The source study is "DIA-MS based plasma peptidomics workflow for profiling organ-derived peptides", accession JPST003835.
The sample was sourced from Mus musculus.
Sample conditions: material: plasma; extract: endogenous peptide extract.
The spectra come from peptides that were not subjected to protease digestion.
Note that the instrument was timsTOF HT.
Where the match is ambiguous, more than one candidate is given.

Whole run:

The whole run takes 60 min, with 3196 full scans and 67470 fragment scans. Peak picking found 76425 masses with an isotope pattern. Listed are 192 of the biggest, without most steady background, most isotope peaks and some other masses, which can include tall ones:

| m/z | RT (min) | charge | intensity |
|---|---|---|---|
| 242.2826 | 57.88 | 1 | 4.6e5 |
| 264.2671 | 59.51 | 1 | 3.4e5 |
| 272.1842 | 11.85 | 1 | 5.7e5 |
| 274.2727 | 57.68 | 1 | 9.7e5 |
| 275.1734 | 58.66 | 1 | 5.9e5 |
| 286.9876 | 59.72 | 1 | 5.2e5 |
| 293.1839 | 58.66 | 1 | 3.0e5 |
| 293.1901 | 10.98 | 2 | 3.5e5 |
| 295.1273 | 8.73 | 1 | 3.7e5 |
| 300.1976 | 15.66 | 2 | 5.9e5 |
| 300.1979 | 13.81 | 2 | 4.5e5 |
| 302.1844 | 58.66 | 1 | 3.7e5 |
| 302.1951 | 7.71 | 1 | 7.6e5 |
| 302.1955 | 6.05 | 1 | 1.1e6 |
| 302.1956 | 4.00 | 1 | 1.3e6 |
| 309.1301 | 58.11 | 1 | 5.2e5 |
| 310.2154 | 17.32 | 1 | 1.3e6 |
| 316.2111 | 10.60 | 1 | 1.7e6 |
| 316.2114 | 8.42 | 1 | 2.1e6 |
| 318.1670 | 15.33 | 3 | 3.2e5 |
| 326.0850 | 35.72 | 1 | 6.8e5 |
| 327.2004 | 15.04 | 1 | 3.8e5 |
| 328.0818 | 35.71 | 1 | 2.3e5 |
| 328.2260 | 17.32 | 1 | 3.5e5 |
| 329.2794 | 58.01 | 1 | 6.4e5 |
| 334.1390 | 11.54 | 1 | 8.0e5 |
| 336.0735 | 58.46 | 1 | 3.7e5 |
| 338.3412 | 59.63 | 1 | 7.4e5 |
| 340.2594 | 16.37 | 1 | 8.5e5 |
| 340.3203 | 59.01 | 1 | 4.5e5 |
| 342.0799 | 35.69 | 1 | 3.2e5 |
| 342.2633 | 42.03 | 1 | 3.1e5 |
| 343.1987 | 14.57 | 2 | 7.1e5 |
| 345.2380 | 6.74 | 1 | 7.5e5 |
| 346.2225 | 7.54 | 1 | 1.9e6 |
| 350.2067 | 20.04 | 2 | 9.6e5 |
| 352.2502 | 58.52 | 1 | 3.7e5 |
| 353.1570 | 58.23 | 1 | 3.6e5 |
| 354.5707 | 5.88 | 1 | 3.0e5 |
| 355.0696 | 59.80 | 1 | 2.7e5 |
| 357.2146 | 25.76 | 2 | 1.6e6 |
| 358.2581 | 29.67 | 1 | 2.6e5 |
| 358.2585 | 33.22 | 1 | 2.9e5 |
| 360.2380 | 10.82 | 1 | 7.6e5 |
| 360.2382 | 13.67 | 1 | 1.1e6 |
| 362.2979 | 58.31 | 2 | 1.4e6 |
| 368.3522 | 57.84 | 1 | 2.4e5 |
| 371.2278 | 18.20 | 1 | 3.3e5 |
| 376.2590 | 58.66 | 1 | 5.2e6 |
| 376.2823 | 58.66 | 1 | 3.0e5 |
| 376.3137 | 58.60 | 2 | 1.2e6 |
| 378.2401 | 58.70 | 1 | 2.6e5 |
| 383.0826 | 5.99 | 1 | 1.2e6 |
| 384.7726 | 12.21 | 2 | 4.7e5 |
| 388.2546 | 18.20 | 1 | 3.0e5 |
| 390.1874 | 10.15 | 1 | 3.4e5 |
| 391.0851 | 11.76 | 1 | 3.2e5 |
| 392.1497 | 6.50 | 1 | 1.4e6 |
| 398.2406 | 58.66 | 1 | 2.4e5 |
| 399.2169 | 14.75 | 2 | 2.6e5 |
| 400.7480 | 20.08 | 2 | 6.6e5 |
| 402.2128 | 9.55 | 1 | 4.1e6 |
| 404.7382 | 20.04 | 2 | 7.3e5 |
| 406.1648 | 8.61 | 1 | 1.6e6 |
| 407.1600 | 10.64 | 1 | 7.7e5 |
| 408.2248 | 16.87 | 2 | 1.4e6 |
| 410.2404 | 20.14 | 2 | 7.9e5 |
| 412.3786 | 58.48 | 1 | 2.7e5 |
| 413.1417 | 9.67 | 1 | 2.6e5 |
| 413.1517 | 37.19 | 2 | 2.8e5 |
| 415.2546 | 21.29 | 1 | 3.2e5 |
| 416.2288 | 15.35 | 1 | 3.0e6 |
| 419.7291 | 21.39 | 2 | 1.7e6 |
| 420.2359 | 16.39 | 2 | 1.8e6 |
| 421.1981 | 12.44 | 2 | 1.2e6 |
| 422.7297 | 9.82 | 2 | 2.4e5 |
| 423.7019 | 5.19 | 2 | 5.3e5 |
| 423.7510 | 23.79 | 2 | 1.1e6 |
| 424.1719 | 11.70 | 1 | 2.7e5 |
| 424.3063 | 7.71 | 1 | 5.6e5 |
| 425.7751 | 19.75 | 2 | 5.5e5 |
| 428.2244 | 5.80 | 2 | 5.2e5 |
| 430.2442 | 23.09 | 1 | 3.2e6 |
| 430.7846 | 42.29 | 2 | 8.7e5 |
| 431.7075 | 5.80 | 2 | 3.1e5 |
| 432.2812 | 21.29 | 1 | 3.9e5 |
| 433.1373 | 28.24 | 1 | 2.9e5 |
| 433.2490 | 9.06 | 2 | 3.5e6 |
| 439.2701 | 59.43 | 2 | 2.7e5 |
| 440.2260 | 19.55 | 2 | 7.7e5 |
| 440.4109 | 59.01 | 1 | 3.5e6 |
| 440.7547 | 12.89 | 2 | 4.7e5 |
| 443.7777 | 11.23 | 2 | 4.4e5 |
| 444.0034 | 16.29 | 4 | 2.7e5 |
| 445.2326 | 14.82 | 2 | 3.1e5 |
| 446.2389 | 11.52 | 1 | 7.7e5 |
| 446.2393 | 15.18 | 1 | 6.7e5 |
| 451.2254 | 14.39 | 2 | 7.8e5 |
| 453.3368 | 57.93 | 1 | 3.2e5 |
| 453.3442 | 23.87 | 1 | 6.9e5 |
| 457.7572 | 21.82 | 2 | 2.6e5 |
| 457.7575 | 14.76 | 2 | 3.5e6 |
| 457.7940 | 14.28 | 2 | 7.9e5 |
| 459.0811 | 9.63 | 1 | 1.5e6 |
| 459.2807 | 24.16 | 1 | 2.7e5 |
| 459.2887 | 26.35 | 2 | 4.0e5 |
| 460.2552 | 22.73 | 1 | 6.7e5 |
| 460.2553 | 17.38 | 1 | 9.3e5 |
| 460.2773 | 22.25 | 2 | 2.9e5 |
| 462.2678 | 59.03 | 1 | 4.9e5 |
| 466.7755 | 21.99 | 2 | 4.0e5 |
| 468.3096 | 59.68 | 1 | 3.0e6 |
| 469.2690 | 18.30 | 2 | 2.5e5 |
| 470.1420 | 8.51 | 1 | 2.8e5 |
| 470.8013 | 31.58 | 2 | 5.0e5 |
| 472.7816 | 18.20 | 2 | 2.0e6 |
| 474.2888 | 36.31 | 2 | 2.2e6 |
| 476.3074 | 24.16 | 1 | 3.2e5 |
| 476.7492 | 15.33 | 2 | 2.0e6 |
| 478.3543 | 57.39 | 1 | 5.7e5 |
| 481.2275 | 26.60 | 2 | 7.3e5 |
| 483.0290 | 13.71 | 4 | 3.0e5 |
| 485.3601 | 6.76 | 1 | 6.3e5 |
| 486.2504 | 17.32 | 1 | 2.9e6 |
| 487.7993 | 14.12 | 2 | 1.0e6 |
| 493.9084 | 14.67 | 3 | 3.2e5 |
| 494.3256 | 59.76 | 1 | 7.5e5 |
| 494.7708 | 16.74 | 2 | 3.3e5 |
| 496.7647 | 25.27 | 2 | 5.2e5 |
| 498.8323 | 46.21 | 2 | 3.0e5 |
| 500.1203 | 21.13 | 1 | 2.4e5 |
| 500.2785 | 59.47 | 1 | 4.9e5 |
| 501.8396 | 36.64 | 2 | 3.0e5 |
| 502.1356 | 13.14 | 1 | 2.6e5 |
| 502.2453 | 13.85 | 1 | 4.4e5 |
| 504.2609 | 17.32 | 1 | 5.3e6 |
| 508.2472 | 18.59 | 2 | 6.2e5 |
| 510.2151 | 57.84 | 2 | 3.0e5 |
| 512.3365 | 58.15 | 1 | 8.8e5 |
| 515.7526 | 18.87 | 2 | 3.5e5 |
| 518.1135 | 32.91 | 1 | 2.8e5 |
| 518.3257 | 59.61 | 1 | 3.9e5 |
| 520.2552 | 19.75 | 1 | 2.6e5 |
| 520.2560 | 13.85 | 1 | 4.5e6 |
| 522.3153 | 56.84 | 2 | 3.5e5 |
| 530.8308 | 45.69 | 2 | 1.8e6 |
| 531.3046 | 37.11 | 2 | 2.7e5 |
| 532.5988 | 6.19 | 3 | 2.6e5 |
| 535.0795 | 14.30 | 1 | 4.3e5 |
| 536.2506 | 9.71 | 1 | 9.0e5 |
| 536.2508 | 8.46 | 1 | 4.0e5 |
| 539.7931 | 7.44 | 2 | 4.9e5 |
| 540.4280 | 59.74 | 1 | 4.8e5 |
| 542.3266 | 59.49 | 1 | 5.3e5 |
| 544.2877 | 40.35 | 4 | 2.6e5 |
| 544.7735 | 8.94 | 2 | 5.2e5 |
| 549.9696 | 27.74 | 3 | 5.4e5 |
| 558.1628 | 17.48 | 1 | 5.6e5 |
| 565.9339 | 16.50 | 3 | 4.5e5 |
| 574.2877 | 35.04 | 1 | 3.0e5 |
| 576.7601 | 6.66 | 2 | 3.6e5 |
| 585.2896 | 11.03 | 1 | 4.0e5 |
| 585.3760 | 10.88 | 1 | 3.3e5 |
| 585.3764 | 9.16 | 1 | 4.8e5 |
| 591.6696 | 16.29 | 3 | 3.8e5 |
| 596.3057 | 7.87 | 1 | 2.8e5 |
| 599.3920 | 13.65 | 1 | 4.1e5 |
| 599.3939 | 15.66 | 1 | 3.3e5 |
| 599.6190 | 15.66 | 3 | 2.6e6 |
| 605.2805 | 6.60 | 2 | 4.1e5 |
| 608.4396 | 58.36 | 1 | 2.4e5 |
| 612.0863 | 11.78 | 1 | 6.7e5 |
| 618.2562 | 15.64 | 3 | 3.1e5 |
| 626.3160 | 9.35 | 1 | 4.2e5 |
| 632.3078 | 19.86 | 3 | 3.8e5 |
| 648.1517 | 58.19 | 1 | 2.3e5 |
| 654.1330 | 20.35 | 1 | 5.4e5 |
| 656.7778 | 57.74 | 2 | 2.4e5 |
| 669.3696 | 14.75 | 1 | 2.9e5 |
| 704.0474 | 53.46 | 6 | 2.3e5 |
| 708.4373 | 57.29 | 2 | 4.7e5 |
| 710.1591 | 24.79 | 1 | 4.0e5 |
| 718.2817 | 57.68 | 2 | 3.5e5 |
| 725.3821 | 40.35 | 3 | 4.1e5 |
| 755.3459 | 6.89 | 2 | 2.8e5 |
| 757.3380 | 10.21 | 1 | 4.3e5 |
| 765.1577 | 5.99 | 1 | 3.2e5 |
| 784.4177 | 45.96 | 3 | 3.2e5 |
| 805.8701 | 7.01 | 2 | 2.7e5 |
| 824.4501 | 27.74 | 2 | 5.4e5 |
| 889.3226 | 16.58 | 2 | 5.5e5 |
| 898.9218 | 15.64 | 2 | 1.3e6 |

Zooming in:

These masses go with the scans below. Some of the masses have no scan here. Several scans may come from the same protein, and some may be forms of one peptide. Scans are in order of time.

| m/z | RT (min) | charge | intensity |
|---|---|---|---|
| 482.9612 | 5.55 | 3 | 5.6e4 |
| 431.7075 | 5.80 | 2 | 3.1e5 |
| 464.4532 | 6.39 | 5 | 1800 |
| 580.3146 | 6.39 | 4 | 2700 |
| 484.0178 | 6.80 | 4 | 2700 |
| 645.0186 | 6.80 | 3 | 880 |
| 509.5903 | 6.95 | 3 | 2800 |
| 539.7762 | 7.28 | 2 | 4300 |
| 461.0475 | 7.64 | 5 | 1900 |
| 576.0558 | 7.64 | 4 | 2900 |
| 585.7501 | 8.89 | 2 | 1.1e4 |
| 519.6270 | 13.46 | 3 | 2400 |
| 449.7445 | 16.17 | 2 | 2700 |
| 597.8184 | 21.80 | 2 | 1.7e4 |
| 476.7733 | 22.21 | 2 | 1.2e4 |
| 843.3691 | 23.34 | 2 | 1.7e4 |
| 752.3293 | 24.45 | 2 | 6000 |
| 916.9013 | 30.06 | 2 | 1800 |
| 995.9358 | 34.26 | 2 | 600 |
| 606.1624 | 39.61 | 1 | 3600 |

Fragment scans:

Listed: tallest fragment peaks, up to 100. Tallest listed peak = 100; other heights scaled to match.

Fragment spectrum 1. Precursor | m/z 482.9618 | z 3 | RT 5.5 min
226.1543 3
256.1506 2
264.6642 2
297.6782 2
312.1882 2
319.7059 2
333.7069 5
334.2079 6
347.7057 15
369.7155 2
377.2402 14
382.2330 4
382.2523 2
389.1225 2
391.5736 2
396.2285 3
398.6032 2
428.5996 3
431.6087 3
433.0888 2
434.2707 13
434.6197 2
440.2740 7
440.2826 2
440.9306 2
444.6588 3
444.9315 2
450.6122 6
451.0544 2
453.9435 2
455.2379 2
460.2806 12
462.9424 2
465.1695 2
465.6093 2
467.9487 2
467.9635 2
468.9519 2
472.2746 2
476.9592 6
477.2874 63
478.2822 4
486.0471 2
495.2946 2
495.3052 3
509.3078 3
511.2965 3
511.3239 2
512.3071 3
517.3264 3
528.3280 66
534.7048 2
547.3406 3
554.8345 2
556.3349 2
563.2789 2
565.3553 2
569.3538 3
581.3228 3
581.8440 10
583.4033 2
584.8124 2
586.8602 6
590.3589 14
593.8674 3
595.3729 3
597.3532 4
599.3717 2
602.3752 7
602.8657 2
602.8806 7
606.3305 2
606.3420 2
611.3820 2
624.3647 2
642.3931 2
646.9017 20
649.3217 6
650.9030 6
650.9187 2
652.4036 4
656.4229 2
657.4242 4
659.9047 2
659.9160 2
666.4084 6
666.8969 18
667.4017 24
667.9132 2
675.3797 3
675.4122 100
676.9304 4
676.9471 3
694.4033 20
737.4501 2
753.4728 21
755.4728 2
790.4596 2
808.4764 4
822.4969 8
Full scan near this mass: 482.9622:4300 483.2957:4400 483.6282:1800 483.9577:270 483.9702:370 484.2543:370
What it could be:
1. PGLARQAPKPRKQ | 99%
Peak assignments:
* 226.1543 = internal-PK
* 256.1506 = y4-NH3++
* 264.6642 = y4++
* 312.1882 = b6++
* 347.7057 = b7++
* 377.2402 = y6++
* 396.2285 = b8++
* 450.6122 = y12+++
* 460.2806 = b9++
* 476.9592 = precursor-H2O+++
* 477.2874 = precursor-NH3+++
* 478.2822 = b5-NH3
* 495.3052 = b5
* 511.2965 = y4-NH3
* 528.3280 = y4
* 554.8345 = y9++
* 581.8440 = y10-NH3++
* 586.8602 = b11++
* 590.3589 = y10++
* 606.3305 = b6-NH3
* 642.3931 = b12-NH3++
* 646.9017 = y11++
* 650.9030 = b12++
* 656.4229 = y5
* 666.4084 = a7
* 666.8969 = y12-NH3++
* 667.4017 = y12-NH3++ isotope
* 675.4122 = y12++
* 694.4033 = b7
* 753.4728 = y6

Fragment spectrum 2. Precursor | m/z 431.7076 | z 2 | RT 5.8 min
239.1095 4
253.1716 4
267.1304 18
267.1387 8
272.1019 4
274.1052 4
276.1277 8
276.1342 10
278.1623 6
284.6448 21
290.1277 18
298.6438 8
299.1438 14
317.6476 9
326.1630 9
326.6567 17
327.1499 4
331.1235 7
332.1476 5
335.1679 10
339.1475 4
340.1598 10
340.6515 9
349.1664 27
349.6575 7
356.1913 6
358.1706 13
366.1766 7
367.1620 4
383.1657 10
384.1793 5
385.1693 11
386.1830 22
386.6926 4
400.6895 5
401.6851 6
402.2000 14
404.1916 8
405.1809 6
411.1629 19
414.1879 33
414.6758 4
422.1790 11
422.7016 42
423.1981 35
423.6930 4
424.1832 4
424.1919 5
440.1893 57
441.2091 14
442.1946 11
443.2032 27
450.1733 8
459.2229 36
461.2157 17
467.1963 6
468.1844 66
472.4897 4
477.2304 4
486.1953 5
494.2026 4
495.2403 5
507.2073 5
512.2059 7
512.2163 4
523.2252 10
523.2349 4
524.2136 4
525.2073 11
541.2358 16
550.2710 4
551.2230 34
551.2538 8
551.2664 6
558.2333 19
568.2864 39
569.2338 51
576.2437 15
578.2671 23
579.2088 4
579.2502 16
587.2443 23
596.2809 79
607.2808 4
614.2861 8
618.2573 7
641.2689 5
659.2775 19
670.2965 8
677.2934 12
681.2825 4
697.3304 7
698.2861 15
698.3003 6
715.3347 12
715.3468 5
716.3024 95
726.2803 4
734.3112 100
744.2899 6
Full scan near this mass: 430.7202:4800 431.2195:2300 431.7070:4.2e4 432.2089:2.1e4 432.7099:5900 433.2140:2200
What it could be:
1. KGTDGHTF | 99%
Peak assignments:
* 267.1304 = y2
* 274.1052 = internal-GTD
* 290.1277 = b6-NH3++
* 298.6438 = b6++
* 331.1235 = internal-GTDG
* 339.1475 = y6++
* 340.1598 = b7-H2O++
* 340.6515 = b7-NH3++
* 349.1664 = b7++
* 385.1693 = b4-NH3
* 386.1830 = y3-H2O
* 402.2000 = b4
* 404.1916 = y3
* 411.1629 = internal-TDGH
* 422.7016 = precursor-H2O++
* 423.1981 = precursor-NH3++
* 441.2091 = b5-H2O
* 442.1946 = b5-NH3
* 443.2032 = y4-H2O
* 459.2229 = b5
* 461.2157 = y4
* 558.2333 = y5-H2O
* 568.2864 = a6
* 576.2437 = y5
* 578.2671 = b6-H2O
* 579.2502 = b6-NH3
* 596.2809 = b6
* 659.2775 = y6-H2O
* 677.2934 = y6
* 697.3304 = b7
* 716.3024 = y7-H2O
* 734.3112 = y7

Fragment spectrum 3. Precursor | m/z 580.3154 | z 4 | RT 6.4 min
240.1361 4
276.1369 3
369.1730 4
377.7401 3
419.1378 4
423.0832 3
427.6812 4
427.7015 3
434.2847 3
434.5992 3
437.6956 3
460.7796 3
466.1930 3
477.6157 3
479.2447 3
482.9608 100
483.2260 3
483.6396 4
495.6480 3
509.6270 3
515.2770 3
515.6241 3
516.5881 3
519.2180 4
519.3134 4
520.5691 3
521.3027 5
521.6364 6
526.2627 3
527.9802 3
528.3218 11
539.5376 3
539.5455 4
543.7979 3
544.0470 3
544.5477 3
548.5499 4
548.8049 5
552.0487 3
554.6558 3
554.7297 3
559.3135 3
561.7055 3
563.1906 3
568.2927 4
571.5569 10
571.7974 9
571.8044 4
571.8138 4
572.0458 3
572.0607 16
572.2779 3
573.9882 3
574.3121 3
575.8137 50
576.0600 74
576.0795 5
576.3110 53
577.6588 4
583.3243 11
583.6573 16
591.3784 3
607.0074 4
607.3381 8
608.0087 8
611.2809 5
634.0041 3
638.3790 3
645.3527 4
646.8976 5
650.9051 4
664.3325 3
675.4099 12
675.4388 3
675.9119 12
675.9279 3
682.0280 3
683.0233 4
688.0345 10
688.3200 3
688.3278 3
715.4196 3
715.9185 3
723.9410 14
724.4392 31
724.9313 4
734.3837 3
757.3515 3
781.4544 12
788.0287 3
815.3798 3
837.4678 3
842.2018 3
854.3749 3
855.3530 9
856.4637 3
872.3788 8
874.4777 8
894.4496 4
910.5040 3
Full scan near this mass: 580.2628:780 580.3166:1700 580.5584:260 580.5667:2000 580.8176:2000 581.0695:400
Relative to scan 1, the neutral mass is about 871.37 Da heavier. Shared peaks include scan 1's y4, y11++ and y12++.
What it could be:
1. QKENAGEDPGLARQAPKPRKQ | 90%
Peak assignments:
* 240.1361 = b2-NH3
* 369.1730 = b3-NH3
* 427.6812 = b8-H2O++
* 482.9608 = y13+++
* 483.2260 = b4-NH3
* 521.3027 = y14+++
* 521.6364 = y14+++ isotope
* 528.3218 = y4
* 575.8137 = precursor-H2O++++
* 576.0600 = precursor-NH3++++
* 576.3110 = precursor-NH3++++ isotope
* 583.3243 = y16+++
* 583.6573 = y16+++ isotope
* 607.0074 = y17+++
* 607.3381 = y17+++ isotope
* 611.2809 = b6-NH3
* 638.3790 = y11-NH3++
* 646.8976 = y11++
* 675.4099 = y12++
* 675.9119 = y12++ isotope
* 682.0280 = b19+++
* 688.0345 = y19+++
* 715.4196 = y13-NH3++
* 715.9185 = y13-NH3++ isotope
* 723.9410 = y13++
* 757.3515 = b7
* 781.4544 = y14++
* 837.4678 = y15-NH3++
* 854.3749 = b8-H2O
* 855.3530 = b8-NH3
* 872.3788 = b8
* 874.4777 = y16++

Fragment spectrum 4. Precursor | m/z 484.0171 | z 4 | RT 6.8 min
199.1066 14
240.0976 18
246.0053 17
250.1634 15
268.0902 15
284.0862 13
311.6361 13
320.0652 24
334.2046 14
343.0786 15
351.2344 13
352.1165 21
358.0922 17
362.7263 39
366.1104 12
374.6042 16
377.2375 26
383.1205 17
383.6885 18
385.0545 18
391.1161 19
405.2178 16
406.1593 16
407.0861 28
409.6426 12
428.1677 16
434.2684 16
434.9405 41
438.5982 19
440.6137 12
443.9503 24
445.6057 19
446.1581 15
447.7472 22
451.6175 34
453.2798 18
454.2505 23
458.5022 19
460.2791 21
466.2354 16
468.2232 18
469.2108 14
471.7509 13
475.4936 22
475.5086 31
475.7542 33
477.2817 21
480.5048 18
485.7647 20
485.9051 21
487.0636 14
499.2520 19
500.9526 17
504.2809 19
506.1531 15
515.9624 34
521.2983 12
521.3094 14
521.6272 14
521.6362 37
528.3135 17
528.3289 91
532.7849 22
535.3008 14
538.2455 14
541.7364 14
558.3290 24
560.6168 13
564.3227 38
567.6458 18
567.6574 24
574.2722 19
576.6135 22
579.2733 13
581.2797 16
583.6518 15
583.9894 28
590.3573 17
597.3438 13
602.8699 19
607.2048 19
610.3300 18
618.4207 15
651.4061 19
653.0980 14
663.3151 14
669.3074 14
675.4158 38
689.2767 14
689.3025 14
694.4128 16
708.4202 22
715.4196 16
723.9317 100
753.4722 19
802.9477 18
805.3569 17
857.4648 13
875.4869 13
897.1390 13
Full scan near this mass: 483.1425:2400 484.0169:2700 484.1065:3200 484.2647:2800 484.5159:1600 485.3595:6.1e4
Relative to scan 3, the neutral mass is about 385.19 Da lighter. Shared peaks include that scan's y4, y12++, y13++ and y14+++.
What it could be:
1. NAGEDPGLARQAPKPRKQ | 90%
Peak assignments:
* 377.2375 = y6++
* 521.2983 = y14+++
* 528.3289 = y4
* 564.3227 = y15+++
* 590.3573 = y10++
* 675.4158 = y12++
* 715.4196 = y13-NH3++
* 723.9317 = y13++
* 753.4722 = y6

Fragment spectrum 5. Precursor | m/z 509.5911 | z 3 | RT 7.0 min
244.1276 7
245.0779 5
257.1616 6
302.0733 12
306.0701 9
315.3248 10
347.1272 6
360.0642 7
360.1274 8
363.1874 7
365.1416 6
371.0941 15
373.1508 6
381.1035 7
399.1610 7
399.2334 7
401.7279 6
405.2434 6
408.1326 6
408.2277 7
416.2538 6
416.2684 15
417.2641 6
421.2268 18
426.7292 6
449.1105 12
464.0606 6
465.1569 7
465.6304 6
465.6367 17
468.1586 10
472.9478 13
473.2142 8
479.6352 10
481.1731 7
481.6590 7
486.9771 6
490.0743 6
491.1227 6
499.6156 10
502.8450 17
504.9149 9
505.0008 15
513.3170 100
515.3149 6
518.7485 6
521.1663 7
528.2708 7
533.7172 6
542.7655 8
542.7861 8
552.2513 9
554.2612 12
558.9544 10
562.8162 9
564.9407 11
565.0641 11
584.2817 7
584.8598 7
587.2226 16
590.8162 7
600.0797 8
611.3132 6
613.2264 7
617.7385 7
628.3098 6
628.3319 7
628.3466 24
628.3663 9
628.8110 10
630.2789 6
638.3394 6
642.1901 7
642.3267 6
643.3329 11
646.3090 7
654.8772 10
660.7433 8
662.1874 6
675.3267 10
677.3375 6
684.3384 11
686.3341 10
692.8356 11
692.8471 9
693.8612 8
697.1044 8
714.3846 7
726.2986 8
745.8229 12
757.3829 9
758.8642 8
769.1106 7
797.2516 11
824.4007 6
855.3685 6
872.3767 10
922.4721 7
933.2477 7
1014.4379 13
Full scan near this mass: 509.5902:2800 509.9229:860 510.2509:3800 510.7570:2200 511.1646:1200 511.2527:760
What it could be:
1. AAQKENAGEDPGLAR | 99%
Peak assignments:
* 257.1616 = y5++
* 399.2334 = b4
* 416.2684 = y4
* 513.3170 = y5
* 528.2708 = b5
* 611.3132 = y6-NH3
* 628.3466 = y6
* 628.8110 = y12++
* 642.3267 = b6
* 684.3384 = y13-NH3++
* 692.8471 = y13++
* 757.3829 = y7
* 1014.4379 = b10

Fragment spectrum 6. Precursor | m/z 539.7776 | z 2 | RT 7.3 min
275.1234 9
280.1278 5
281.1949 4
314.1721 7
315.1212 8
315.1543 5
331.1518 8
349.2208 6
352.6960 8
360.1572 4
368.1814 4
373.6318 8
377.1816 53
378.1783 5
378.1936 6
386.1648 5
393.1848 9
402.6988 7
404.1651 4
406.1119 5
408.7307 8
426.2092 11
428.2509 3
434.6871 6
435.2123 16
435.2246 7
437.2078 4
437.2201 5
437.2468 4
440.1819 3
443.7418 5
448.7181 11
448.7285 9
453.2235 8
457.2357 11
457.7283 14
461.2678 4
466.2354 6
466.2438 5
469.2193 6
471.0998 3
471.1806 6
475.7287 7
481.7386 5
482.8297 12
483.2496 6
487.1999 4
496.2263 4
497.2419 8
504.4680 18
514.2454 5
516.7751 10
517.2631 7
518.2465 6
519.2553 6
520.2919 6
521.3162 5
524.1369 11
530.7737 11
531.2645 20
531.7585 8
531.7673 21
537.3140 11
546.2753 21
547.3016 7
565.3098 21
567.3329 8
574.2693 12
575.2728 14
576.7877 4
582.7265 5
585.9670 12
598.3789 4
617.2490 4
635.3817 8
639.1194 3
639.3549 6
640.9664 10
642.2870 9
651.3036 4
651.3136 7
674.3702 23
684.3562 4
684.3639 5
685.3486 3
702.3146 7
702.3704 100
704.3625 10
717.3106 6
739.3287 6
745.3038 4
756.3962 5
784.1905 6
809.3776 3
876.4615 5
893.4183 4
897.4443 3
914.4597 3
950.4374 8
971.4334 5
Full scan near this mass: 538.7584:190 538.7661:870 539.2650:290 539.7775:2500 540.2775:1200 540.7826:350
What it could be:
1. KGIEHHPNF | 99%
Peak assignments:
* 280.1278 = y2
* 281.1949 = b3-H2O
* 360.1572 = y3-NH3
* 377.1816 = y3
* 404.1651 = internal-EHH
* 428.2509 = b4
* 448.7181 = b8-NH3++
* 457.2357 = b8++
* 475.7287 = y8++
* 514.2454 = y4
* 530.7737 = precursor-H2O++
* 531.2645 = precursor-NH3++
* 531.7673 = precursor-NH3++ isotope
* 537.3140 = a5
* 547.3016 = b5-H2O
* 565.3098 = b5
* 651.3036 = y5
* 674.3702 = a6
* 684.3562 = b6-H2O
* 685.3486 = b6-NH3
* 702.3704 = b6
* 893.4183 = y7
* 950.4374 = y8

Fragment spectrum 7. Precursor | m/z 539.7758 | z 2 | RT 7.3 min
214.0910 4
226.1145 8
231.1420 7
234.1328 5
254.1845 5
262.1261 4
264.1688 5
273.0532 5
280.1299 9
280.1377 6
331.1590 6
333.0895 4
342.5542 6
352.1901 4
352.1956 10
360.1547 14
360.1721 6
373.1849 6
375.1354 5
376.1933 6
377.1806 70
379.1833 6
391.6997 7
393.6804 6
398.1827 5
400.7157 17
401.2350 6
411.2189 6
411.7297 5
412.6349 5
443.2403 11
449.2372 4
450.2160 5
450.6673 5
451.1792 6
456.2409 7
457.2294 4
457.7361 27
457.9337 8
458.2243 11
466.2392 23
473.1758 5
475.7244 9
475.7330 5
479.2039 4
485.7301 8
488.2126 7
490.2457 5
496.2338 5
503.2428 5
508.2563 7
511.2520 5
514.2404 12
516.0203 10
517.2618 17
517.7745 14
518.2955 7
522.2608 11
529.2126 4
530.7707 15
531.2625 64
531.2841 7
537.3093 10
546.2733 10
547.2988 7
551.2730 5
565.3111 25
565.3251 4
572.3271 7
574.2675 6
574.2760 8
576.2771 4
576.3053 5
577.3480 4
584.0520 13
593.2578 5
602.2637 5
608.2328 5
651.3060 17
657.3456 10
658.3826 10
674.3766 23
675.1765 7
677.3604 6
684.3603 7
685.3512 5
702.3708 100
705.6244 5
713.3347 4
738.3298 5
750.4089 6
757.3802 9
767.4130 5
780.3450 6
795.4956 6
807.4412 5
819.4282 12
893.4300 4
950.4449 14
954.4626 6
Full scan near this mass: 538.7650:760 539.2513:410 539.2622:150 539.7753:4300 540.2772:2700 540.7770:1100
Same precursor as scan 6 and at about the same time. The peaks in common include scan 6's b8++, y2, y3, y4, y5, y7, y8 and y8++.
What it could be:
1. KGIEHHPNF | 99%
Peak assignments:
* 280.1299 = y2
* 360.1547 = y3-NH3
* 377.1806 = y3
* 391.6997 = b7-NH3++
* 411.2189 = b4-NH3
* 457.2294 = b8++
* 475.7244 = y8++
* 496.2338 = y4-H2O
* 514.2404 = y4
* 530.7707 = precursor-H2O++
* 531.2625 = precursor-NH3++
* 547.2988 = b5-H2O
* 565.3111 = b5
* 651.3060 = y5
* 674.3766 = a6
* 684.3603 = b6-H2O
* 685.3512 = b6-NH3
* 702.3708 = b6
* 780.3450 = y6
* 893.4300 = y7
* 950.4449 = y8

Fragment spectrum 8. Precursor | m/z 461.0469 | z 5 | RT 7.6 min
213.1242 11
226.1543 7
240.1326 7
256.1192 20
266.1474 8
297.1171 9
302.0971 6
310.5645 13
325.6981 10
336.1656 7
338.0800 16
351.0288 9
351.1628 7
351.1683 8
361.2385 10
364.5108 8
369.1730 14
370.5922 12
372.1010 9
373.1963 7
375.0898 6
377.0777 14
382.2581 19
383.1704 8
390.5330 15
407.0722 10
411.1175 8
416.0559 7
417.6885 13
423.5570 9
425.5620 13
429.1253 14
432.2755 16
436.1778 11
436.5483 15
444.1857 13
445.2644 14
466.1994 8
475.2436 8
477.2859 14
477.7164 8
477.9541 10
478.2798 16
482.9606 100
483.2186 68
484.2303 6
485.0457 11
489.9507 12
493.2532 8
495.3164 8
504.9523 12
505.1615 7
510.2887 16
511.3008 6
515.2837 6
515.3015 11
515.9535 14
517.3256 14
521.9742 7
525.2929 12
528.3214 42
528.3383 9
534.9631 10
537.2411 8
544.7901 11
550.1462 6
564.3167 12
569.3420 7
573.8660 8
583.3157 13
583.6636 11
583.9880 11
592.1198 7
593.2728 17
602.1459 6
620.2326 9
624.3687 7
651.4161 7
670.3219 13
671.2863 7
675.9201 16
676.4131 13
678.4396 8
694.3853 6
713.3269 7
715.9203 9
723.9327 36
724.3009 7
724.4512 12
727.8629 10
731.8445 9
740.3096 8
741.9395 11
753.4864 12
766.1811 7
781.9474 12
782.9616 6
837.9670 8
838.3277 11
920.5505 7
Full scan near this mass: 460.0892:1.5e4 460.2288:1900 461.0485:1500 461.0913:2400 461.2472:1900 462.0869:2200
Compared with scan 3, the neutral mass is about 17.03 Da lighter. The peaks in common include scan 3's y4, y13++, y13+++ and y16+++. Moved by the same mass: scan 3's b7 to 740.3096.
What it could be:
1. (-17.03)-QKENAGEDPGLARQAPKPRKQ | 90%
Peak assignments:
* 240.1326 = b2
* 302.0971 = internal-GED
* 351.1683 = b3-H2O
* 369.1730 = b3
* 466.1994 = b4-NH3
* 482.9606 = y13+++
* 483.2186 = b4
* 511.3008 = y4-NH3
* 528.3214 = y4
* 537.2411 = b5-NH3
* 564.3167 = y15+++
* 583.3157 = y16+++
* 593.2728 = b6-H2O
* 723.9327 = y13++
* 740.3096 = b7
* 753.4864 = y6
* 838.3277 = b8-NH3

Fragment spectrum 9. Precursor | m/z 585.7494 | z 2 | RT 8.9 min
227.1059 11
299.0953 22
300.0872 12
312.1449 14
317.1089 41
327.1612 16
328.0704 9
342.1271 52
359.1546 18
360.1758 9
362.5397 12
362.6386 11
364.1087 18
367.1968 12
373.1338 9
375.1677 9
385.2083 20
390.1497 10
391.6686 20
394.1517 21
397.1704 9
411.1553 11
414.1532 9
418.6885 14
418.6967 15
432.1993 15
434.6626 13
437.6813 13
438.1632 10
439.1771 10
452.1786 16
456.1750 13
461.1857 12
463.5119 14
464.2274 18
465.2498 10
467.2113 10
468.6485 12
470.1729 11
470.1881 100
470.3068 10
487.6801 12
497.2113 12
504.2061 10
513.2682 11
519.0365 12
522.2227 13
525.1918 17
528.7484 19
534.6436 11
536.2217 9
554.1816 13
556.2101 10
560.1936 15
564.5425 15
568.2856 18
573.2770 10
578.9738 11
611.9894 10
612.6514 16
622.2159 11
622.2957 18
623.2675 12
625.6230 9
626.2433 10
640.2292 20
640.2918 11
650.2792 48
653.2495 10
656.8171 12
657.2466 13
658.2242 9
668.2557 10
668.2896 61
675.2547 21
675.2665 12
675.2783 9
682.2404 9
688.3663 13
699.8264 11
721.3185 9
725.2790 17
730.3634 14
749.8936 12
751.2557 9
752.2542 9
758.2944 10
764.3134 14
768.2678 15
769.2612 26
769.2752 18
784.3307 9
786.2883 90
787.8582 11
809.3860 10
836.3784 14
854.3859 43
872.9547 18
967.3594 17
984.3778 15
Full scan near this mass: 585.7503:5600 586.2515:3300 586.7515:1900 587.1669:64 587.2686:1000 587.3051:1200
What it could be:
1. DSNPEDQPTPA | 90%
Peak assignments:
* 299.0953 = b3-H2O
* 300.0872 = b3-NH3
* 317.1089 = b3
* 342.1271 = internal-PED
* 367.1968 = y4-H2O
* 373.1338 = internal-EDQ
* 385.2083 = y4
* 456.1750 = internal-NPED
* 470.1881 = internal-PEDQ
* 513.2682 = y5
* 525.1918 = b5-H2O
* 640.2292 = b6-H2O
* 658.2242 = b6
* 668.2896 = internal-PEDQPT
* 758.2944 = a7
* 768.2678 = b7-H2O
* 769.2612 = b7-NH3
* 786.2883 = b7
* 836.3784 = y8-H2O
* 854.3859 = y8
* 967.3594 = b9-NH3
* 984.3778 = b9

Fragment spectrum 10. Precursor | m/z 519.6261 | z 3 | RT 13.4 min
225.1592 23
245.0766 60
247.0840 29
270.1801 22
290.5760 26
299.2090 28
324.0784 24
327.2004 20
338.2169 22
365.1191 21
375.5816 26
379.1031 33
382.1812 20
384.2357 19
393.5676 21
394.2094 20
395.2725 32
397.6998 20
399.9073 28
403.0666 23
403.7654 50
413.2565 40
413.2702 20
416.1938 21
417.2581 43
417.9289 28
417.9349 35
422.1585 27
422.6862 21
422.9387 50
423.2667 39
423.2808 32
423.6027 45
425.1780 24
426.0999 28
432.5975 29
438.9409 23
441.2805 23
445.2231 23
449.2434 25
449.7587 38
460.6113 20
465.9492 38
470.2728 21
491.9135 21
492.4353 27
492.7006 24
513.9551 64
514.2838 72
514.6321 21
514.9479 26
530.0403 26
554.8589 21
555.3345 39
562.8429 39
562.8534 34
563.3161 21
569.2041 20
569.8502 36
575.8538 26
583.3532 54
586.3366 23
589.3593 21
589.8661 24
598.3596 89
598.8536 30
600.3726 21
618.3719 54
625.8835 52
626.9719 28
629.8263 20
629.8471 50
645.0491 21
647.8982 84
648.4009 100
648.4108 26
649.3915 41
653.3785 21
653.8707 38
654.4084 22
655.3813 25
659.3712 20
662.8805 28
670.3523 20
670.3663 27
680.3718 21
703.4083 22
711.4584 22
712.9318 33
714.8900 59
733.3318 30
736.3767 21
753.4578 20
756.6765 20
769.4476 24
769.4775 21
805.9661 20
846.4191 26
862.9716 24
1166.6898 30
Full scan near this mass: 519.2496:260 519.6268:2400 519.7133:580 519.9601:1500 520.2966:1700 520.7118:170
What it could be:
1. KAVGGLGKLGKDAVED | 99%
Peak assignments:
* 245.0766 = y2-H2O
* 299.2090 = b3
* 327.2004 = internal-VGGL
* 338.2169 = b4-H2O
* 403.7654 = b9-H2O++
* 413.2565 = b5
* 441.2805 = b10++
* 513.9551 = precursor-NH3+++
* 562.8429 = b12++
* 583.3532 = b7
* 589.3593 = b13-H2O++
* 589.8661 = b13-H2O++ isotope
* 598.3596 = b13++
* 629.8263 = y13++
* 647.8982 = b14++
* 648.4009 = b14++ isotope
* 670.3663 = y14-H2O++
* 703.4083 = b15-H2O++
* 711.4584 = b8
* 714.8900 = y15++
* 733.3318 = y7
* 846.4191 = y8

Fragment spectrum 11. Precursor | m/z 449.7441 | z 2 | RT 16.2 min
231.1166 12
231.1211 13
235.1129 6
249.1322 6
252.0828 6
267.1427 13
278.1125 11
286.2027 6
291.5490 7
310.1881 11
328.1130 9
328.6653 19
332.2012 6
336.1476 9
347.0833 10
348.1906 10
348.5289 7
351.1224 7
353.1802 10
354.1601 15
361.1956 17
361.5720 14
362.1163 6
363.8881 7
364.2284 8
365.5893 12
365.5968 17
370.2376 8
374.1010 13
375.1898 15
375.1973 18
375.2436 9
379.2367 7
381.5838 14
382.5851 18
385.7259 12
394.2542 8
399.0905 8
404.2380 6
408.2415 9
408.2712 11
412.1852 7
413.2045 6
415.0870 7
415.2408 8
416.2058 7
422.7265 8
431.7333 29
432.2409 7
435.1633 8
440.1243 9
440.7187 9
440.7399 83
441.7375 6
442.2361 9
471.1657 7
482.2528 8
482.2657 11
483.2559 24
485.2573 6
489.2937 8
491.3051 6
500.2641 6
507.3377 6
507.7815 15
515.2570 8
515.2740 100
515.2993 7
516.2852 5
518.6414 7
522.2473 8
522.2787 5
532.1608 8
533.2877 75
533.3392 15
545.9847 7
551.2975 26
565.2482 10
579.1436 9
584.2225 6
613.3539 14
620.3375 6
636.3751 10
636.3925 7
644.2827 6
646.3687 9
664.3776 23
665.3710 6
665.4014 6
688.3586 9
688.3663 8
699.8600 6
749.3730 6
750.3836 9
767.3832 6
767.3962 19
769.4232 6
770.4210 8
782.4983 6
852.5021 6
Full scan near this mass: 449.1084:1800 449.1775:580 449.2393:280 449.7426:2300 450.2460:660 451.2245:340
What it could be:
1. EGVKHLCL | 99%
Peak assignments:
* 235.1129 = y2
* 354.1601 = internal-HLC
* 375.1898 = b7-H2O++
* 440.7399 = precursor-H2O++
* 485.2573 = y4
* 533.2877 = b5-H2O
* 551.2975 = b5
* 613.3539 = y5
* 646.3687 = b6-H2O
* 664.3776 = b6
* 767.3962 = b7

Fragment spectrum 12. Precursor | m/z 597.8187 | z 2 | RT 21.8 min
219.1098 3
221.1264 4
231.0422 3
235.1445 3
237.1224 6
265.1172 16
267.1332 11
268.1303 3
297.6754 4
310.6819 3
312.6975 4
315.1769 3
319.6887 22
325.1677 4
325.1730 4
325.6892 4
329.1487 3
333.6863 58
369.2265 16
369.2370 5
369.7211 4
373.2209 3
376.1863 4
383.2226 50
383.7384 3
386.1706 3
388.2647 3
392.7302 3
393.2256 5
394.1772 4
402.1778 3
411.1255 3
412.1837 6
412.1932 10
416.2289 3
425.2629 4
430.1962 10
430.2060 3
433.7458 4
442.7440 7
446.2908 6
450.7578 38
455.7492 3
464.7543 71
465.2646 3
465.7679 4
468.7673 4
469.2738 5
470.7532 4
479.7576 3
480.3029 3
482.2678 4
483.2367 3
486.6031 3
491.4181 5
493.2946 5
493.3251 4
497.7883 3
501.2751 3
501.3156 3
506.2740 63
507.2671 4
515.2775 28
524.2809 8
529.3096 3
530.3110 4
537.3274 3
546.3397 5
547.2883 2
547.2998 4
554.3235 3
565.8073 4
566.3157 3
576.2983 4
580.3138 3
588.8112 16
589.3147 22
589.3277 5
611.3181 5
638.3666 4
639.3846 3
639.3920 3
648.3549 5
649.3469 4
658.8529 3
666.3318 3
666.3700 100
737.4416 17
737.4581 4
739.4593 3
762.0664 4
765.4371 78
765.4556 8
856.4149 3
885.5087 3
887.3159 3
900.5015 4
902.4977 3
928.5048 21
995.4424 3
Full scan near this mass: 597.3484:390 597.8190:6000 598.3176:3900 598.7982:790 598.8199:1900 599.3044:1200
What it could be:
1. TGTRIHVYTF | 99%
Peak assignments:
* 237.1224 = internal-YT-CO
* 265.1172 = internal-YT
* 267.1332 = y2
* 315.1769 = internal-GTR
* 325.1730 = b6-NH3++
* 333.6863 = b6++
* 383.2226 = b7++
* 412.1837 = y3-H2O
* 416.2289 = b4
* 430.1962 = y3
* 455.7492 = b8-H2O++
* 464.7543 = b8++
* 501.3156 = a5
* 506.2740 = b9-H2O++
* 515.2775 = b9++
* 529.3096 = b5
* 547.2883 = y9++
* 588.8112 = precursor-H2O++
* 589.3147 = precursor-NH3++
* 648.3549 = b6-H2O
* 649.3469 = b6-NH3
* 666.3318 = y5
* 666.3700 = b6
* 737.4416 = a7
* 765.4371 = b7
* 900.5015 = a8
* 928.5048 = b8

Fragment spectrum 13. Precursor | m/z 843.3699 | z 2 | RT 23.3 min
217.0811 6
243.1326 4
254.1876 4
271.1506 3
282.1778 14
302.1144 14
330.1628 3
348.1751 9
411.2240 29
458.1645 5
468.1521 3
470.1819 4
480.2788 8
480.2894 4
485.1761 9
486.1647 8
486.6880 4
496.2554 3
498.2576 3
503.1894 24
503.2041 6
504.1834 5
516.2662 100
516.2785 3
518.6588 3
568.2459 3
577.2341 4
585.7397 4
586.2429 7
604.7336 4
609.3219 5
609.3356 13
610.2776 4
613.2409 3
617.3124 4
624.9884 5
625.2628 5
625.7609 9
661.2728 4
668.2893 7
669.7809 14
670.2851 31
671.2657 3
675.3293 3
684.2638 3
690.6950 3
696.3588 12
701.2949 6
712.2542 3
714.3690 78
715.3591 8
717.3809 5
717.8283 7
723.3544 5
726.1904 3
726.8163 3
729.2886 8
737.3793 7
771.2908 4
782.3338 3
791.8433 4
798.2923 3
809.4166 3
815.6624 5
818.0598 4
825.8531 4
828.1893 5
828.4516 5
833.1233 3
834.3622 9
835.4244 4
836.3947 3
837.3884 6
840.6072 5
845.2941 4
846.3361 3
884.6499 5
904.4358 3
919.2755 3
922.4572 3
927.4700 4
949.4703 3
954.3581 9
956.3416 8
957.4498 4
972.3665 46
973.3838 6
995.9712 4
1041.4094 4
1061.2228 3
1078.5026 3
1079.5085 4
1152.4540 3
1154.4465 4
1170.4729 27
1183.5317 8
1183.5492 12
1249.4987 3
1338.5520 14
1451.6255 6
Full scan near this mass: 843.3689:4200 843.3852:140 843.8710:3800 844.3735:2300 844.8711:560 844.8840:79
What it could be:
1. WDSNPEDQPTPAIES | 99%
Peak assignments:
* 217.0811 = y2-H2O
* 243.1326 = internal-IE
* 302.1144 = b2
* 330.1628 = y3-H2O
* 348.1751 = y3
* 411.2240 = internal-PAIE
* 480.2788 = internal-PTPAI
* 485.1761 = b4-H2O
* 486.1647 = b4-NH3
* 498.2576 = y5-H2O
* 503.1894 = b4
* 516.2662 = y5
* 609.3219 = internal-PTPAIE
* 617.3124 = y6
* 668.2893 = internal-PEDQPT
* 696.3588 = y7-H2O
* 712.2542 = b6-NH3
* 714.3690 = y7
* 729.2886 = b6
* 834.3622 = precursor-H2O++
* 954.3581 = b8-H2O
* 957.4498 = y9
* 972.3665 = b8
* 1152.4540 = b10-H2O
* 1170.4729 = b10
* 1183.5492 = y11
* 1249.4987 = b11-H2O
* 1338.5520 = b12
* 1451.6255 = b13

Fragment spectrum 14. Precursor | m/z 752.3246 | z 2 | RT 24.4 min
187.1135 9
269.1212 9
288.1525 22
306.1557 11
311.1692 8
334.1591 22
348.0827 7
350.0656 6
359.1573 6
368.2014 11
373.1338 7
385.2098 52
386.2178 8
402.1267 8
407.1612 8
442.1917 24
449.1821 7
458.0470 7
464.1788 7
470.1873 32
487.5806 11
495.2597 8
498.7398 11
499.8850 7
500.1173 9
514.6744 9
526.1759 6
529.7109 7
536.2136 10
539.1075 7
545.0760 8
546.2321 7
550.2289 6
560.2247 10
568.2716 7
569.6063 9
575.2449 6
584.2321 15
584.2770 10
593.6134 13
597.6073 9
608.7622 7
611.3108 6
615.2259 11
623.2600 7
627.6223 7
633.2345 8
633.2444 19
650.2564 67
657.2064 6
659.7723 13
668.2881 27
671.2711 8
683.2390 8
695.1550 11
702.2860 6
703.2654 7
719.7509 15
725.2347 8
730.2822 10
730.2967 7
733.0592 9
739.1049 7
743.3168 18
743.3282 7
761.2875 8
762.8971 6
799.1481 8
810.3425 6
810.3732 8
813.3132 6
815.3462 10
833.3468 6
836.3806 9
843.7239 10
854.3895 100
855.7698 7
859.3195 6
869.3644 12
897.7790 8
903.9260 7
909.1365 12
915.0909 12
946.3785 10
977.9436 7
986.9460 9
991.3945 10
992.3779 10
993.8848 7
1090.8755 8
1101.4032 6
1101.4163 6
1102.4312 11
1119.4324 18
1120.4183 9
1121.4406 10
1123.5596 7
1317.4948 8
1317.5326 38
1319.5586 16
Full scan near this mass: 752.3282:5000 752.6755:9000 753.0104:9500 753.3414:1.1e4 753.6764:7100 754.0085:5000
Relative to scan 9, this peptide measures about 333.15 Da heavier. Shared peaks include scan 9's y4 and y8. Moved by the same mass: that scan's b3 to 650.2564 (b5 here), b6 to 991.3945 (b8 here), b7 to 1119.4324 (b9 here), b9 to 1317.5326 (b11 here).
What it could be:
1. FWDSNPEDQPTPA | 99%
Peak assignments:
* 288.1525 = y3
* 306.1557 = a2
* 334.1591 = b2
* 373.1338 = internal-EDQ
* 385.2098 = y4
* 442.1917 = internal-DQPT
* 449.1821 = b3
* 470.1873 = internal-PEDQ
* 495.2597 = y5-H2O
* 536.2136 = b4
* 633.2345 = b5-NH3
* 650.2564 = b5
* 668.2881 = internal-PEDQPT
* 730.2822 = b6-NH3
* 743.3168 = precursor-H2O++
* 836.3806 = y8-H2O
* 854.3895 = y8
* 859.3195 = b7-NH3
* 991.3945 = b8
* 1101.4163 = b9-H2O
* 1102.4312 = b9-NH3
* 1119.4324 = b9
* 1317.5326 = b11

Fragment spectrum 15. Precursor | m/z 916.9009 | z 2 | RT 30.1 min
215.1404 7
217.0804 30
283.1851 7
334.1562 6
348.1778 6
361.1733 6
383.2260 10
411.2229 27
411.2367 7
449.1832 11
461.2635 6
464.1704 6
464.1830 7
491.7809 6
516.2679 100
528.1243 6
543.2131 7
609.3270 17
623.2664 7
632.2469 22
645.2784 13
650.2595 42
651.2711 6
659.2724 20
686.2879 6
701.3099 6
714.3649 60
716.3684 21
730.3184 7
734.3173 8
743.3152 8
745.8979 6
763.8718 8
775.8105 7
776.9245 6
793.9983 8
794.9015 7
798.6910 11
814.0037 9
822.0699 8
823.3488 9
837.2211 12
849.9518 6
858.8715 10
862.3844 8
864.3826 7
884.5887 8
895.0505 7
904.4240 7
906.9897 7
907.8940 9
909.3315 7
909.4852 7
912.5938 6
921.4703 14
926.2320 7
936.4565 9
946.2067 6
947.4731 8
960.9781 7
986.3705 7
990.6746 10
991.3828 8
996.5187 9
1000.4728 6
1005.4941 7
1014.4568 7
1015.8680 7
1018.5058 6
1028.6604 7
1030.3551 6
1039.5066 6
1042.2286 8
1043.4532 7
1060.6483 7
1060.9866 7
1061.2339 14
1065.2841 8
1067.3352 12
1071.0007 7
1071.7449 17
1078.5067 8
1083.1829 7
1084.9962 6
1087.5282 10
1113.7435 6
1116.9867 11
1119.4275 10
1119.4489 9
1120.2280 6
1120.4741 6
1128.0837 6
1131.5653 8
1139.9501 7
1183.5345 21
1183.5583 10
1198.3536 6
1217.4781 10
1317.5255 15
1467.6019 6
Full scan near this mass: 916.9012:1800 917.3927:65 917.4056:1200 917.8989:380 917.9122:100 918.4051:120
Against scan 13, the neutral mass is about 147.06 Da heavier. Recurring here: that scan's y3, y5, y7 and y11. Shifted by that mass: that scan's b2 to 449.1832 (b3 here), b4 to 650.2595 (b5 here).
What it could be:
1. FWDSNPEDQPTPAIES | 90%
Peak assignments:
* 217.0804 = y2-H2O
* 334.1562 = b2
* 348.1778 = y3
* 411.2229 = internal-PAIE
* 449.1832 = b3
* 516.2679 = y5
* 609.3270 = internal-PTPAIE
* 632.2469 = b5-H2O
* 650.2595 = b5
* 714.3649 = y7
* 907.8940 = precursor-H2O++
* 991.3828 = b8
* 1183.5583 = y11

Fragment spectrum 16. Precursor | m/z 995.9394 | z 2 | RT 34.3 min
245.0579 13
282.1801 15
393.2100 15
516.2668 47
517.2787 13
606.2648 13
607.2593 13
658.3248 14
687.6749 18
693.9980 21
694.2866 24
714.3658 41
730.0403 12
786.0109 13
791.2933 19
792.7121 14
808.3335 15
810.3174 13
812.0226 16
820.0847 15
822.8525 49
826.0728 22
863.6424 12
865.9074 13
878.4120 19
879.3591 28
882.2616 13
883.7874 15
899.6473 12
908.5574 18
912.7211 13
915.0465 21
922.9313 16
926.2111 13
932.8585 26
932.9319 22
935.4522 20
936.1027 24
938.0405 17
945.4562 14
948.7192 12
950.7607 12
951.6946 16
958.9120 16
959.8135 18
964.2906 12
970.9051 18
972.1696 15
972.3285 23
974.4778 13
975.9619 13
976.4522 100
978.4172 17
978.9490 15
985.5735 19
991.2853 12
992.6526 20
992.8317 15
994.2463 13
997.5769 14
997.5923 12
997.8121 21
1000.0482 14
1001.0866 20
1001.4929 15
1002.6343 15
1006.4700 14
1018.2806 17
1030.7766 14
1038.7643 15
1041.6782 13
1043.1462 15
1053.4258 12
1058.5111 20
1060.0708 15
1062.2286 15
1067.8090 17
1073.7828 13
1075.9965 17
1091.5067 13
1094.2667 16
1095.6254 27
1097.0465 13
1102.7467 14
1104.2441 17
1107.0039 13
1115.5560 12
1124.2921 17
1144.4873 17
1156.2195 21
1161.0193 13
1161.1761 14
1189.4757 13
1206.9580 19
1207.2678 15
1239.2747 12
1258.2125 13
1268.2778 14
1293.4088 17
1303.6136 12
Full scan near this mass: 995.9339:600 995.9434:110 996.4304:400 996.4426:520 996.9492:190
Compared with scan 15, the neutral mass is about 158.08 Da heavier. Recurring here: scan 15's y5 and y7. Moved by the same mass: scan 15's b3 to 607.2593 (b5 here), b5 to 808.3335 (b7 here).
What it could be:
1. TGFWDSNPEDQPTPAIES | 90%
Peak assignments:
* 516.2668 = y5
* 607.2593 = b5
* 694.2866 = b6
* 714.3658 = y7
* 791.2933 = b7-NH3
* 808.3335 = b7

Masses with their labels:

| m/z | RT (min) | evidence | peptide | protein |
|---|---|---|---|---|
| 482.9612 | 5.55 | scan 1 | PGLARQAPKPRKQ | DCD of Homo sapiens, a contaminant |
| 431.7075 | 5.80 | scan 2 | KGTDGHTF | Entpd5 |
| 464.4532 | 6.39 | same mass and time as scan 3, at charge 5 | QKENAGEDPGLARQAPKPRKQ | DCD of Homo sapiens, a contaminant |
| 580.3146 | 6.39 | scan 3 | QKENAGEDPGLARQAPKPRKQ | DCD of Homo sapiens, a contaminant |
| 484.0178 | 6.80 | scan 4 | NAGEDPGLARQAPKPRKQ | DCD of Homo sapiens, a contaminant |
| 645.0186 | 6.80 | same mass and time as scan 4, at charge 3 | NAGEDPGLARQAPKPRKQ | DCD of Homo sapiens, a contaminant |
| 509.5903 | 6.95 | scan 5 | AAQKENAGEDPGLAR | DCD of Homo sapiens, a contaminant |
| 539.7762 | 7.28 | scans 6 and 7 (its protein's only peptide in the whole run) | KGIEHHPNF | Gne (rests on one peptide) |
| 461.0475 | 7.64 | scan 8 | (-17.03)-QKENAGEDPGLARQAPKPRKQ | DCD of Homo sapiens, a contaminant |
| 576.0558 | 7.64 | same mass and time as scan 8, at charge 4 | (-17.03)-QKENAGEDPGLARQAPKPRKQ | DCD of Homo sapiens, a contaminant |
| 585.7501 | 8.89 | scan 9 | DSNPEDQPTPA | Apoc3 |
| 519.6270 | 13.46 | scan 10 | KAVGGLGKLGKDAVED | DCD of Homo sapiens, a contaminant |
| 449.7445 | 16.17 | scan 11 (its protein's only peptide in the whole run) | EGVKHLCL | Nox4 (rests on one peptide) |
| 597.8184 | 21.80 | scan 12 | TGTRIHVYTF | Entpd5 |
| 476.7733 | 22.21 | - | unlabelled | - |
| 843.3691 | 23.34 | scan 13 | WDSNPEDQPTPAIES | Apoc3 |
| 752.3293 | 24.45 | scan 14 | FWDSNPEDQPTPA | Apoc3 |
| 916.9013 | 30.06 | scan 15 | FWDSNPEDQPTPAIES | Apoc3 |
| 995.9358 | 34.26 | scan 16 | TGFWDSNPEDQPTPAIES | Apoc3 |
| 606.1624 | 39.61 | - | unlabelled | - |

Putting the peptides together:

- Scans 1, 3, 4, 5, 8 and 10: 5 peptides of Dermcidin (DCD, P81605, Homo sapiens), a common contaminant. These scans cover residues 39-61 and 75-90 of its 110 residues.
- Scans 2 and 12: 2 peptides of Ectonucleoside triphosphate diphosphohydrolase 5 (Entpd5, Q9WUZ9). These scans cover residues 57-66 and 260-267 of its 427 residues.
- Scans 9, 13, 14, 15 and 16: 5 peptides of Apolipoprotein C-III (Apoc3, P33622). These scans cover residues 82-99 of its 99 residues.